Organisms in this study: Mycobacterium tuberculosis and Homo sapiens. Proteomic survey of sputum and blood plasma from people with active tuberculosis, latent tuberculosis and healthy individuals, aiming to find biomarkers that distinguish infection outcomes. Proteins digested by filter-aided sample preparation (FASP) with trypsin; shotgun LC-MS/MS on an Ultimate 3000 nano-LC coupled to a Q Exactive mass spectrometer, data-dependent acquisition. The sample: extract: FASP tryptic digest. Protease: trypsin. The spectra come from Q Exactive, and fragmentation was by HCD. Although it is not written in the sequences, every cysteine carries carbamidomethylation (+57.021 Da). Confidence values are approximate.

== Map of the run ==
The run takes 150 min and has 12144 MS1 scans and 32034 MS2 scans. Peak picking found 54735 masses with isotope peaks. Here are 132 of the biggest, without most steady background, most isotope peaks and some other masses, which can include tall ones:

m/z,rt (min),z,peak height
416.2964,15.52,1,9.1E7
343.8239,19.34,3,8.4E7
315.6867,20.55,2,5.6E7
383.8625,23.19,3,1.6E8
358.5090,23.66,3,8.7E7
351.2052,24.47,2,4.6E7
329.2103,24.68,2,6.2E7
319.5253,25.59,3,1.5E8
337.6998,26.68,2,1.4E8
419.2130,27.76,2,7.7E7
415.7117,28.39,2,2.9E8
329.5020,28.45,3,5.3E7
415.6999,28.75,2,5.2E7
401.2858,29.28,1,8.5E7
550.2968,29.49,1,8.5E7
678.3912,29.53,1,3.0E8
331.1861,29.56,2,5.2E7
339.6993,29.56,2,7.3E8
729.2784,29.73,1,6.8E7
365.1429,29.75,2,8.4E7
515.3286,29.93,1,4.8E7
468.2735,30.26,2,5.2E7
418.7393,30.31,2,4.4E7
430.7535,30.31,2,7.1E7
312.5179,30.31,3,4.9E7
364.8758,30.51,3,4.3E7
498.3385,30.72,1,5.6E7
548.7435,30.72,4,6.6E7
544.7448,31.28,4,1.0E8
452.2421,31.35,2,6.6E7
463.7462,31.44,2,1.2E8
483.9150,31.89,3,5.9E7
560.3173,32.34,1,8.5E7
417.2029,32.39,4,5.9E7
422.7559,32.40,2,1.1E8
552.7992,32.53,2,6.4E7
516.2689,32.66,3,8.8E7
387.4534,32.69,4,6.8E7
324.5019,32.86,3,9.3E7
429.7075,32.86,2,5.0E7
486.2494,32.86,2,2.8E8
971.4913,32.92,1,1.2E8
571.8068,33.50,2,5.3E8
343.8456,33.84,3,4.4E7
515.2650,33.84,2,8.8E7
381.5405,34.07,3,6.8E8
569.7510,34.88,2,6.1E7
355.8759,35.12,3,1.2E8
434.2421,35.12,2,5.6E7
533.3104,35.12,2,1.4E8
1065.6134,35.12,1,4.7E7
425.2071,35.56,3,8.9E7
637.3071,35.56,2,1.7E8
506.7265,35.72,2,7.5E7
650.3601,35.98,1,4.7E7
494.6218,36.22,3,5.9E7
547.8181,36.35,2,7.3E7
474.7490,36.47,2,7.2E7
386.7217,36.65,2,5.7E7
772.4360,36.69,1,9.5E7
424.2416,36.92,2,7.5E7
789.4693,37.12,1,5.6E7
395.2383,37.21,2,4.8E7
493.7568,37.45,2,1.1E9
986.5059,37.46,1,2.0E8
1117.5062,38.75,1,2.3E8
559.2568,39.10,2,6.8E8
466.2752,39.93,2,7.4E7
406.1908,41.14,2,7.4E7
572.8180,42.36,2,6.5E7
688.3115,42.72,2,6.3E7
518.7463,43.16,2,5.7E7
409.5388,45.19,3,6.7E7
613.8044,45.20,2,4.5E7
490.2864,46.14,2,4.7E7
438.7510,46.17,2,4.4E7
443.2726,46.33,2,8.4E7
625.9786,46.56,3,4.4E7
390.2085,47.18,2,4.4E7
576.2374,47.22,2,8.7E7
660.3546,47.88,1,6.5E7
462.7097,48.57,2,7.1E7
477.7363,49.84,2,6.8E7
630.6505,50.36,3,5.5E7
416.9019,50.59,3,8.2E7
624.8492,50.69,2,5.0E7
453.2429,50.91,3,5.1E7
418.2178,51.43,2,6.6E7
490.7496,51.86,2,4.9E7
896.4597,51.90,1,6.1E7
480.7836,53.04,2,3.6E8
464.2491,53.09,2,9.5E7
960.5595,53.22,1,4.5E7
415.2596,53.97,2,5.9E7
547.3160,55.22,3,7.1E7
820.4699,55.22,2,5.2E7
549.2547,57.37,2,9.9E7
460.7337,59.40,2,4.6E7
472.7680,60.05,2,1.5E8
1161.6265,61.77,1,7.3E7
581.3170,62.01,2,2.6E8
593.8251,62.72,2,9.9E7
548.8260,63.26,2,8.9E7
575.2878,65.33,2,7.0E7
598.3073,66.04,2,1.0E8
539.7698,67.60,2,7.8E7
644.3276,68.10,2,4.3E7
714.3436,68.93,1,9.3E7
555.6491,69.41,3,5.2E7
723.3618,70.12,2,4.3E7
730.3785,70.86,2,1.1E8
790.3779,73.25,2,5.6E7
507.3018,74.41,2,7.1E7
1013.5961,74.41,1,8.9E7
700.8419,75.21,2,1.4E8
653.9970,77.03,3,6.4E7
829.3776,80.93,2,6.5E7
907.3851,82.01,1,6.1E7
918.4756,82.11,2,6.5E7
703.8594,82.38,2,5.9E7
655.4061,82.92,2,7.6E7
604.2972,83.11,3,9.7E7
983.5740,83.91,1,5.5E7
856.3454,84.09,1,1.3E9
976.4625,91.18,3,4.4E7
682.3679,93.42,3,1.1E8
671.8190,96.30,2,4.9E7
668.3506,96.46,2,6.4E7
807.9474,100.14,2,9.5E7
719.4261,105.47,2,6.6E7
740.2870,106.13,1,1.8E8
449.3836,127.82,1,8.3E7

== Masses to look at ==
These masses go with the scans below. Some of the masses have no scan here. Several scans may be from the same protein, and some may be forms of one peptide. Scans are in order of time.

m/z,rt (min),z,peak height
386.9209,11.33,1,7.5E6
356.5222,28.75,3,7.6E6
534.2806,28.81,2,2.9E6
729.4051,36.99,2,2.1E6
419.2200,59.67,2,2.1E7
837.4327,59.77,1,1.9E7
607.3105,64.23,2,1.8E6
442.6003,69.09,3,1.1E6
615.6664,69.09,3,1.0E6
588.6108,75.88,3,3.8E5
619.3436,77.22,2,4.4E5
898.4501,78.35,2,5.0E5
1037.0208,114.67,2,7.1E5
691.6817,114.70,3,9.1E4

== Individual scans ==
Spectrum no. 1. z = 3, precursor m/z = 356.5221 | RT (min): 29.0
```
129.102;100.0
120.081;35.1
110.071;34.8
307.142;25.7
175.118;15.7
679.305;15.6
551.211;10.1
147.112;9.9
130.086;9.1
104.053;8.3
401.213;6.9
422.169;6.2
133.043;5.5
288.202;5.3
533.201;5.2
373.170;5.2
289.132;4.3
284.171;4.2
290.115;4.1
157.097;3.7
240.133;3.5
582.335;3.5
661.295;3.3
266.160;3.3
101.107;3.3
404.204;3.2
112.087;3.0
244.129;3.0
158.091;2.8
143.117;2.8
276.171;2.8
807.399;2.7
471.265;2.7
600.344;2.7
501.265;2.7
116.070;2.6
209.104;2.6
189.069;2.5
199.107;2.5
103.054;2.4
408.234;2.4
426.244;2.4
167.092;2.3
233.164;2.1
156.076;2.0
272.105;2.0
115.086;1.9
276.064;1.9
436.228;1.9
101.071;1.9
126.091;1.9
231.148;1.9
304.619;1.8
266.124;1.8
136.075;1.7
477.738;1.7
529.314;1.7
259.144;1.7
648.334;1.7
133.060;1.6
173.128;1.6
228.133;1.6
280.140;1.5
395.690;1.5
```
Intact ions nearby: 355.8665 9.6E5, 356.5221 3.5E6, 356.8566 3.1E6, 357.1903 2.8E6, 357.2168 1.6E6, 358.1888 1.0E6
Likeliest peptide: IFKKEDCK
Confidence: 99%
Other possibilities: none
Source protein: Beta-microseminoprotein (MSMB, P08118)
Fragment matches: 101.107 = imm(K); 120.081 = imm(F); 129.102 = y1-H2O; 130.086 = y1-NH3; 133.043 = imm(C(cam)); 147.112 = y1; 233.164 = a2; 289.132 = y2-H2O; 290.115 = y2-NH3; 307.142 = y2; 373.170 = int KED; 395.690 = y6-NH3++; 404.204 = y6++; 422.169 = y3; 477.738 = y7++; 501.265 = int KKED; 533.201 = y4-H2O; 551.211 = y4; 661.295 = y5-H2O; 679.305 = y5; 807.399 = y6

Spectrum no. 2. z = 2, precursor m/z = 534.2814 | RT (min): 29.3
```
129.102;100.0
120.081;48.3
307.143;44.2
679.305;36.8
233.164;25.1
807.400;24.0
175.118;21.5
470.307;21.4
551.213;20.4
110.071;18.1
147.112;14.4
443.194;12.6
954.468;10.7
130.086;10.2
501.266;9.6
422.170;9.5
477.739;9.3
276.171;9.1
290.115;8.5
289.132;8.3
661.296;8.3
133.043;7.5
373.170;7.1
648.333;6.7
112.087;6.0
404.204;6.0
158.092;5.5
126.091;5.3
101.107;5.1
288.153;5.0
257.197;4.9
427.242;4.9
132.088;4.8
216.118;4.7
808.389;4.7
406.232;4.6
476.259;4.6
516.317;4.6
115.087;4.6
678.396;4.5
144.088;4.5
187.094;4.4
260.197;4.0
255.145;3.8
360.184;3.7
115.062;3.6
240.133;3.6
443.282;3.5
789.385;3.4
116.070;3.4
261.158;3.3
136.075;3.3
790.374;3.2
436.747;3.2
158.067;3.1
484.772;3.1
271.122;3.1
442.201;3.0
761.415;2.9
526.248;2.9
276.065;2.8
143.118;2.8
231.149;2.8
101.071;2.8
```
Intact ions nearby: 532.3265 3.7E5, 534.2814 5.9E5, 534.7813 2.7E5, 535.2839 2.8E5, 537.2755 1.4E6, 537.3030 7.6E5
Same neutral mass as scan 1, in a different charge state and at about the same time. Recurring here: scan 1's y1, y2, y3, y4, y5, y6, y6++ and y7++.
Likeliest peptide: IFKKEDCK
Confidence: 99%
Other possibilities: none
Source protein: Beta-microseminoprotein (MSMB, P08118)
Fragment matches: 101.107 = imm(K); 120.081 = imm(F); 129.102 = y1-H2O; 130.086 = y1-NH3; 133.043 = imm(C(cam)); 147.112 = y1; 233.164 = a2; 257.197 = int KK; 261.158 = b2; 276.065 = int DC; 276.171 = int FK; 289.132 = y2-H2O; 290.115 = y2-NH3; 307.143 = y2; 373.170 = int KED; 404.204 = y6++; 422.170 = y3; 477.739 = y7++; 501.266 = int KKED; 551.213 = y4; 661.296 = y5-H2O; 679.305 = y5; 761.415 = b6; 789.385 = y6-H2O; 790.374 = y6-NH3; 807.400 = y6; 954.468 = y7

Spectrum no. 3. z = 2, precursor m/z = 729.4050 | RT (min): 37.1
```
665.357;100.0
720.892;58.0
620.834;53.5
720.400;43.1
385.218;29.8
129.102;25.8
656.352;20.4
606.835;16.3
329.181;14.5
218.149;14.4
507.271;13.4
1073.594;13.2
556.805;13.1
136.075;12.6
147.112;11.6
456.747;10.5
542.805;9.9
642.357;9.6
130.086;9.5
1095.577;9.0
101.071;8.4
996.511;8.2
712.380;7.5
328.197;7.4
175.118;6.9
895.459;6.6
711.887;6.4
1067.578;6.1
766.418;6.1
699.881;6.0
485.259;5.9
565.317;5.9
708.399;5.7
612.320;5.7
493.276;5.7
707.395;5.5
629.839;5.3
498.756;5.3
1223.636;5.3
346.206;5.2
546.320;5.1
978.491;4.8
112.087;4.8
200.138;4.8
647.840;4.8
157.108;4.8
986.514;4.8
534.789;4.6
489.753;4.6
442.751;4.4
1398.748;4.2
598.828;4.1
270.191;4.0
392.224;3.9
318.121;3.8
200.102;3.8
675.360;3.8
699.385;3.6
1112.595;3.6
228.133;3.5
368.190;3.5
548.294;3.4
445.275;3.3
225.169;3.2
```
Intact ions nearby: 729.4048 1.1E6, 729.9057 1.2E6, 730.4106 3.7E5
Likeliest peptide: RLDRLEETVQAK
Confidence: 99%
Other possibilities: none
Source protein: Coronin-1A (CORO1A, P31146)
Fragment matches: 101.071 = imm(Q); 112.087 = imm(R-NH3); 129.102 = y1-H2O; 130.086 = y1-NH3; 147.112 = y1; 200.102 = int QA; 200.138 = y2-H2O; 218.149 = y2; 228.133 = int VQ; 270.191 = b2; 328.197 = y3-H2O; 329.181 = y3-NH3; 346.206 = y3; 368.190 = b3-NH3; 385.218 = b3; 392.224 = b6++; 445.275 = y4; 456.747 = b7++; 498.756 = b8-NH3++; 507.271 = b8++; 546.320 = y5; 548.294 = b9-NH3++; 556.805 = b9++; 612.320 = b10-NH3++; 620.834 = b10++; 647.840 = b11-NH3++; 656.352 = b11++; 675.360 = y6; 720.400 = prec-H2O++; 720.892 = prec-NH3++; 766.418 = b6-NH3; 895.459 = b7-NH3; 996.511 = b8-NH3; 1073.594 = y9; 1095.577 = b9-NH3; 1112.595 = b9; 1223.636 = b10-NH3

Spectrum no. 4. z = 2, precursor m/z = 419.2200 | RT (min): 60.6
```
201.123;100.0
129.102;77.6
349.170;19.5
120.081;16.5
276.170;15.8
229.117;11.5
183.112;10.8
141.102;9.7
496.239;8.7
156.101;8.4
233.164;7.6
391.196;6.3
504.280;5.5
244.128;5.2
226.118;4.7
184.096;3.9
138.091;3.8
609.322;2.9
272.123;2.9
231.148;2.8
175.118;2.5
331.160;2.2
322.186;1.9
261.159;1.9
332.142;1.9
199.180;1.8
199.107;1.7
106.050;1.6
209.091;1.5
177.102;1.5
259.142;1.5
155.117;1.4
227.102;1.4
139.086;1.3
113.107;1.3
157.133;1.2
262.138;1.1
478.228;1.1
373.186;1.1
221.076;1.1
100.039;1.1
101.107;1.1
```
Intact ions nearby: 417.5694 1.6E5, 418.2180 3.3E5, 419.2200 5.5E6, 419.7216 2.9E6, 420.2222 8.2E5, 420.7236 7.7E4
Likeliest peptide: DILSFDK
Confidence: 85%
Other possibilities: DILFSDK, 5%
The peaks leave doubt about the order of one residue pair.
Source protein: Scaffold attachment factor B2 (SAFB2, Q14151)
Fragment matches (first sequence): 101.107 = imm(K); 120.081 = imm(F); 129.102 = y1-H2O; 201.123 = a2; 229.117 = b2; 244.128 = y2-H2O; 262.138 = y2; 391.196 = y3-H2O; 478.228 = y4-H2O; 496.239 = y4; 609.322 = y5

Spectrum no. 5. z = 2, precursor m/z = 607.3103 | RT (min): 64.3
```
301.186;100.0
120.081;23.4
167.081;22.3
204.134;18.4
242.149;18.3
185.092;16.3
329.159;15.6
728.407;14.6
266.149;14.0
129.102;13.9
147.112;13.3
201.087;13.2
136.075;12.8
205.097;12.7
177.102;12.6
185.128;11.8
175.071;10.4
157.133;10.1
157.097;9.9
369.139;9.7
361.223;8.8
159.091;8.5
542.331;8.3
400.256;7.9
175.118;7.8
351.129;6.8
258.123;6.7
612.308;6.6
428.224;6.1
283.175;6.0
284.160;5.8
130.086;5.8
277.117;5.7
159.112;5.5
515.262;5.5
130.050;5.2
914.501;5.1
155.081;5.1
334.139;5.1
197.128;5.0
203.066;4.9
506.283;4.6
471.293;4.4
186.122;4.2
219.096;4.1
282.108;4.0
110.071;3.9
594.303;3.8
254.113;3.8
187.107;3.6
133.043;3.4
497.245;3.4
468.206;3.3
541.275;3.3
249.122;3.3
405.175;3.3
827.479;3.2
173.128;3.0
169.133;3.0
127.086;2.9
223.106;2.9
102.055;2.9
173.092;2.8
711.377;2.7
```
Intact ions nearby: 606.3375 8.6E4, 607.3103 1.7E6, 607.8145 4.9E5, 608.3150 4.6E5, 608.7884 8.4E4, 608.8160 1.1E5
Likeliest peptide: DSPSVWAAVPGK
Confidence: 99%
Other possibilities: none
Source protein: Profilin-1 (PFN1, P07737)
Fragment matches: 127.086 = int PG-CO; 129.102 = y1-H2O; 130.086 = y1-NH3; 147.112 = y1; 155.081 = int PG; 157.097 = int SP-CO; 159.091 = imm(W); 167.081 = int SP-H2O; 169.133 = int VP-CO; 175.071 = a2; 185.092 = int SP; 186.122 = y2-H2O; 187.107 = y2-NH3; 197.128 = int VP; 203.066 = b2; 204.134 = y2; 242.149 = int AAV; 258.123 = int WA; 282.108 = b3-H2O; 283.175 = y3-H2O; 284.160 = y3-NH3; 301.186 = y3; 329.159 = int WAA; 369.139 = b4-H2O; 400.256 = y4; 468.206 = b5-H2O; 471.293 = y5; 506.283 = y10++; 541.275 = int PSVWA; 542.331 = y6; 612.308 = int PSVWAA; 711.377 = y7-NH3; 728.407 = y7; 827.479 = y8; 914.501 = y9

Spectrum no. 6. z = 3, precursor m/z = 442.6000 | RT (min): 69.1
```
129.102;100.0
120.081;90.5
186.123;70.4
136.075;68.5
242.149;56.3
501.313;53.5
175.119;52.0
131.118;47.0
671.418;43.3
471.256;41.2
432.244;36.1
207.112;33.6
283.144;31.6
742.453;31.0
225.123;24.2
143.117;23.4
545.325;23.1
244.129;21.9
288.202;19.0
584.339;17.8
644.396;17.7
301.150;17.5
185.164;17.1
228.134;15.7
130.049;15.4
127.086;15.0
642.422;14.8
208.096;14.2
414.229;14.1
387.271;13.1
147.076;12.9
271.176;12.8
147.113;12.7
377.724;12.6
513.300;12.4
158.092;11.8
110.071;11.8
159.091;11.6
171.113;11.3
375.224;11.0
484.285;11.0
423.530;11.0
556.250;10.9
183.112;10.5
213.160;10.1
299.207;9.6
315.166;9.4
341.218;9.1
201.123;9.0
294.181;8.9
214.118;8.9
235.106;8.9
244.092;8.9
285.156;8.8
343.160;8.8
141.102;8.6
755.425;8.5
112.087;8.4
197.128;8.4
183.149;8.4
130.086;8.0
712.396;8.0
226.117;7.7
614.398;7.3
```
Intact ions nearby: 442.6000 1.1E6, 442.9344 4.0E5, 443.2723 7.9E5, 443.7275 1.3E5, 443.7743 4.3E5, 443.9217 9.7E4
Likeliest peptide: KDAGVIAGLNVLR
Confidence: 99%
Other possibilities: none
Source protein: Heat shock 70 kDa protein 1A (HSPA1A, P0DMV8) (or a close relative)
Fragment matches: 112.087 = imm(R-NH3); 158.092 = y1-NH3; 175.119 = y1; 226.117 = b2-H2O; 228.134 = int AGV; 242.149 = int IAG; 244.092 = int DAG; 244.129 = b2; 271.176 = y2-NH3; 285.156 = int GLN; 288.202 = y2; 315.166 = b3; 341.218 = int AGVI; 343.160 = int DAGV; 387.271 = y3; 471.256 = b5; 484.285 = y4-NH3; 501.313 = y4; 584.339 = b6; 614.398 = y5; 671.418 = y6; 712.396 = b8; 742.453 = y7

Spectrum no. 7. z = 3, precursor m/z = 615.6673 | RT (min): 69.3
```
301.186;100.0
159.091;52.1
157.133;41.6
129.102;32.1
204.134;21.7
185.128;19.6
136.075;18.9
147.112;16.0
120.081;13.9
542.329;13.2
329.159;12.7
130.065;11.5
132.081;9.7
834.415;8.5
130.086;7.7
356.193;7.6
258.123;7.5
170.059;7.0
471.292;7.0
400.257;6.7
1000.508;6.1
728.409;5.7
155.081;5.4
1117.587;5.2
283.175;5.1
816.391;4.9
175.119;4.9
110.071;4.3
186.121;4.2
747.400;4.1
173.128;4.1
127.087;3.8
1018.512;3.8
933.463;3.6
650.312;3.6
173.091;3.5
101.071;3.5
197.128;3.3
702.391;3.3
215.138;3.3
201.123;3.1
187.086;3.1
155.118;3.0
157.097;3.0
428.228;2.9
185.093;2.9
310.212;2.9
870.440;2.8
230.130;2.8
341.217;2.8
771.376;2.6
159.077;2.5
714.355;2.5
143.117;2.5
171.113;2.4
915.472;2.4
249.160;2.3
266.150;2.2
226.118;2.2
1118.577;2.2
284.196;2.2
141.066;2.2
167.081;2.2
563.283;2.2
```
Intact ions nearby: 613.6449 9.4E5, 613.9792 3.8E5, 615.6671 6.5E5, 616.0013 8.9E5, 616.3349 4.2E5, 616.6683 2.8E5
Relative to scan 5, this peptide measures about 631.37 Da heavier. Recurring here: scan 5's y1, y2, y3, y4, y5, y6 and y7.
Likeliest peptide: AIVGYKDSPSVWAAVPGK
Confidence: 99%
Other possibilities: none
Source protein: Profilin-1 (PFN1, P07737)
Fragment matches: 127.087 = int PG-CO; 129.102 = y1-H2O; 130.086 = y1-NH3; 136.075 = imm(Y); 143.117 = int AV-CO; 147.112 = y1; 155.081 = int PG; 157.097 = int VG; 157.133 = a2; 159.091 = imm(W); 167.081 = int SP-H2O; 171.113 = int AV; 185.093 = int SP; 185.128 = b2; 186.121 = y2-H2O; 197.128 = int VP; 204.134 = y2; 230.130 = int WA-CO; 258.123 = int WA; 283.175 = y3-H2O; 284.196 = b3; 301.186 = y3; 329.159 = int WAA; 341.217 = b4; 356.193 = y7-NH3++; 400.257 = y4; 428.228 = int VWAA; 471.292 = y5; 542.329 = y6; 728.409 = y7; 747.400 = b7; 1000.508 = b10-H2O; 1018.512 = b10; 1117.587 = b11

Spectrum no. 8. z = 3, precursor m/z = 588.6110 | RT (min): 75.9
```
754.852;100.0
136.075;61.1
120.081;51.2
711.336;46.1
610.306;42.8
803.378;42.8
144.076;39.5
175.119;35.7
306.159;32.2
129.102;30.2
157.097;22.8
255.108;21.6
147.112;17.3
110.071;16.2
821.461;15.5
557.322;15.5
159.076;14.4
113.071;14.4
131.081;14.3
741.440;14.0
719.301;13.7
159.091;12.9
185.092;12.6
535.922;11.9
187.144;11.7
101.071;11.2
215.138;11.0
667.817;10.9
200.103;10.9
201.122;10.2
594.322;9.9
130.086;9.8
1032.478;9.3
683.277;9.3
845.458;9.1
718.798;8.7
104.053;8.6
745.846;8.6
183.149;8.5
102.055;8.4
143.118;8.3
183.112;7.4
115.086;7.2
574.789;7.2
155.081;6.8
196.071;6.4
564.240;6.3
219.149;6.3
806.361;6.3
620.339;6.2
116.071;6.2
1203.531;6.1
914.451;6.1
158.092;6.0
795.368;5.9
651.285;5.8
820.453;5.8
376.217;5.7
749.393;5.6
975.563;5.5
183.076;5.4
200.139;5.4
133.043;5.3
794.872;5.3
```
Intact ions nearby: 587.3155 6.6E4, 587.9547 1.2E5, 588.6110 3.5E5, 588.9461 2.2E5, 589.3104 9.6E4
Likeliest peptide: GTPSSDAVSRLEEEMR
Confidence: 99%
Other possibilities: none
Source protein: Coronin-1A (CORO1A, P31146)
Fragment matches: 102.055 = imm(E); 104.053 = imm(M); 131.081 = a2; 157.097 = int PS-CO; 158.092 = y1-NH3; 159.076 = b2; 175.119 = y1; 185.092 = int PS; 306.159 = y2; 535.922 = y14+++; 564.240 = y4; 574.789 = y9++; 610.306 = y10++; 667.817 = y11++; 711.336 = y12++; 745.846 = y13-H2O++; 754.852 = y13++; 794.872 = y14-NH3++; 795.368 = y14-NH3++ isotope; 803.378 = y14++; 806.361 = y6; 1032.478 = y8-NH3

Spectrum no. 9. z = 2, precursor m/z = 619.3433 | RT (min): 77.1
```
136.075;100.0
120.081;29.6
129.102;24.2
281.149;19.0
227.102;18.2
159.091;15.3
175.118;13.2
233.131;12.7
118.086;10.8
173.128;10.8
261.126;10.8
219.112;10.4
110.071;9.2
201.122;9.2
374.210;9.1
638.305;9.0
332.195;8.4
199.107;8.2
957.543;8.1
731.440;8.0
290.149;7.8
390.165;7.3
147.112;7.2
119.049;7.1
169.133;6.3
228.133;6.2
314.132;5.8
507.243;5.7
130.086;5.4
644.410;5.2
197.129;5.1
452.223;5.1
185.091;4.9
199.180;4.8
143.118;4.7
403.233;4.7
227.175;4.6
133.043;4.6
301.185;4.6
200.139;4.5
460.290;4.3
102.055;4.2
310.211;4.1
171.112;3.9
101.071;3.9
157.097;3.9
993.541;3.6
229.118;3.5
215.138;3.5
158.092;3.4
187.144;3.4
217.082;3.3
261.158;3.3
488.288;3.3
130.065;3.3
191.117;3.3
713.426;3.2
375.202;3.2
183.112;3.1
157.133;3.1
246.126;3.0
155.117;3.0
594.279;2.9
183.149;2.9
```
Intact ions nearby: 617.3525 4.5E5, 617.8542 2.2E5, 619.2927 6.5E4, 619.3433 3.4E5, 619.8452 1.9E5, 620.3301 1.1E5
Likeliest peptide: LKAFLASPEYV
Confidence: 99%
Other possibilities: none
Source protein: Glutathione S-transferase P (GSTP1, P09211)
Fragment matches: 102.055 = imm(E); 118.086 = y1; 120.081 = imm(F); 136.075 = imm(Y); 281.149 = y2; 314.132 = int SPE; 332.195 = int AFL; 390.165 = int PEY; 403.233 = int AFLA; 460.290 = b4; 507.243 = y4; 594.279 = y5; 644.410 = b6; 713.426 = b7-H2O; 731.440 = b7; 957.543 = b9

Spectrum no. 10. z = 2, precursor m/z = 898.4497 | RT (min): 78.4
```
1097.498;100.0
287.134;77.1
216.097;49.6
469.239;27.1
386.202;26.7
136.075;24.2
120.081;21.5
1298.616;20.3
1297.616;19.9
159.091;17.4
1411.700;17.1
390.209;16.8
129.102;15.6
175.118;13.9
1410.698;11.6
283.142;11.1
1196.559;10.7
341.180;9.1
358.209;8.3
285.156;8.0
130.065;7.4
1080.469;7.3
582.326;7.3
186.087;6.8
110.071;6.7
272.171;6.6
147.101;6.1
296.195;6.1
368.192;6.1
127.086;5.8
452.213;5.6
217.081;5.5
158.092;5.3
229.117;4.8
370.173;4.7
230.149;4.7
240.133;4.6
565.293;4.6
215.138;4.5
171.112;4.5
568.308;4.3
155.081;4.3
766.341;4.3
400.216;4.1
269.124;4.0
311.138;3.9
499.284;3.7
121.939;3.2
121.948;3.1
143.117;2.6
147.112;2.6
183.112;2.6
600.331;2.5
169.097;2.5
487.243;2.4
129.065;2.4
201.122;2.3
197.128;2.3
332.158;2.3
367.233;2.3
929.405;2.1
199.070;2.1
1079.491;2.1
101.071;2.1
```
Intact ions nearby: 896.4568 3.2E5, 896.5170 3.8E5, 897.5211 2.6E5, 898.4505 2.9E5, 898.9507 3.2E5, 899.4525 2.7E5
Likeliest peptide: TNAVITVPAYFNDSQR
Confidence: 99%
Other possibilities: none
Source protein: Heat shock 70 kDa protein 1A (HSPA1A, P0DMV8) (or a close relative)
Fragment matches: 101.071 = imm(Q); 120.081 = imm(F); 136.075 = imm(Y); 143.117 = int AV-CO; 158.092 = y1-NH3; 169.097 = int PA; 171.112 = int AV; 175.118 = y1; 183.112 = int TV-H2O; 186.087 = int NA; 197.128 = int VP; 199.070 = b2-NH3; 201.122 = int TV; 215.138 = int IT; 216.097 = b2; 269.124 = b3-H2O; 283.142 = int YF-CO; 285.156 = int NAV; 287.134 = b3; 311.138 = int YF; 332.158 = int PAY; 358.209 = a4; 368.192 = b4-H2O; 386.202 = b4; 390.209 = y3; 499.284 = b5; 582.326 = b6-H2O; 600.331 = b6; 766.341 = y6; 929.405 = y7; 1079.491 = y9-H2O; 1080.469 = y9-NH3; 1097.498 = y9; 1196.559 = y10; 1297.616 = y11; 1298.616 = y11 isotope; 1410.698 = y12; 1411.700 = y12 isotope

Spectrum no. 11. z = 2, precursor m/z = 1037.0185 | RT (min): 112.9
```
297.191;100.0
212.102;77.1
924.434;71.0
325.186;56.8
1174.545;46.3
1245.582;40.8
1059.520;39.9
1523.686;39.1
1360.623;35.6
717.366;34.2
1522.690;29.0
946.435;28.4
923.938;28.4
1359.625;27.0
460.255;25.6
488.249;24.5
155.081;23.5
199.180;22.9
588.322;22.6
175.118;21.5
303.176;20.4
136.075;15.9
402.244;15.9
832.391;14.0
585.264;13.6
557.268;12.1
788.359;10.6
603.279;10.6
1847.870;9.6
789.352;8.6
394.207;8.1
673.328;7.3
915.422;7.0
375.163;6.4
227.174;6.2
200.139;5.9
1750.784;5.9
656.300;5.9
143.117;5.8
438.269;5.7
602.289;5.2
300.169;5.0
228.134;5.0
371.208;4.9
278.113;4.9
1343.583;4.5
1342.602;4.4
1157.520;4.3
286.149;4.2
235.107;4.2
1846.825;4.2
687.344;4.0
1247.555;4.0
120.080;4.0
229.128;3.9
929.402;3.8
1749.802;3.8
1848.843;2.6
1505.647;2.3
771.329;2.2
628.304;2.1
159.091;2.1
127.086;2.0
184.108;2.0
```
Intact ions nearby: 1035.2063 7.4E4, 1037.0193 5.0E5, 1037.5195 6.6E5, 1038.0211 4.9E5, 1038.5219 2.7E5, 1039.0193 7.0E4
Likeliest peptide: IIPGGIYNADLNDEWVQR
Confidence: 99%
Other possibilities: none
Source protein: Cystatin-SN (CST1, P01037)
Fragment matches: 127.086 = int PG-CO; 136.075 = imm(Y); 155.081 = int PG; 159.091 = imm(W); 175.118 = y1; 199.180 = a2; 200.139 = int LN-CO; 212.102 = int PGG; 227.174 = b2; 228.134 = int LN; 278.113 = int YN; 286.149 = y2-NH3; 303.176 = y2; 325.186 = int IPGG; 402.244 = y3; 438.269 = b5; 488.249 = int PGGIY; 588.322 = y4; 602.289 = int PGGIYN; 717.366 = y5; 832.391 = y6; 915.422 = y16-NH3++; 923.938 = y16++; 929.402 = y7-NH3; 946.435 = y7; 1059.520 = y8; 1157.520 = y9-NH3; 1174.545 = y9; 1245.582 = y10; 1342.602 = y11-NH3; 1359.625 = y11; 1360.623 = y11 isotope; 1522.690 = y12; 1523.686 = y12 isotope; 1749.802 = y15

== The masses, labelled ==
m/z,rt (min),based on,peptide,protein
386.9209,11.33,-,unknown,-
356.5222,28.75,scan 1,IFKKEDCK,MSMB
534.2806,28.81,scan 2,IFKKEDCK,MSMB
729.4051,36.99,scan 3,RLDRLEETVQAK,CORO1A
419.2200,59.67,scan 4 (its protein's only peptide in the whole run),DILSFDK,SAFB2 (rests on one peptide)
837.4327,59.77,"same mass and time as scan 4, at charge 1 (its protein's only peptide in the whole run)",DILSFDK,SAFB2 (rests on one peptide)
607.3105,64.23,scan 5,DSPSVWAAVPGK,PFN1
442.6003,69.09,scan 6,KDAGVIAGLNVLR,HSPA1A (or a close relative)
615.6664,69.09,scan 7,AIVGYKDSPSVWAAVPGK,PFN1
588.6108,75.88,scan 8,GTPSSDAVSRLEEEMR,CORO1A
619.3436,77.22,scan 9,LKAFLASPEYV,GSTP1
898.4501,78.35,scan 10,TNAVITVPAYFNDSQR,HSPA1A (or a close relative)
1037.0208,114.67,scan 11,IIPGGIYNADLNDEWVQR,CST1
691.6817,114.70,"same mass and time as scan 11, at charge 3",IIPGGIYNADLNDEWVQR,CST1

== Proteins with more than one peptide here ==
- Scans 3 and 8: 2 peptides of Coronin-1A (CORO1A, P31146). These scans cover residues 423-438 and 450-461 of its 461 residues.
- Scans 5 and 7: 2 peptides of Profilin-1 (PFN1, P07737). These scans cover residues 21-38 of its 140 residues.
- Scans 6 and 10: 2 peptides of Heat shock 70 kDa protein 1A (HSPA1A, P0DMV8). These scans cover residues 140-155 and 159-171 of its 641 residues. Each could also come from a close relative.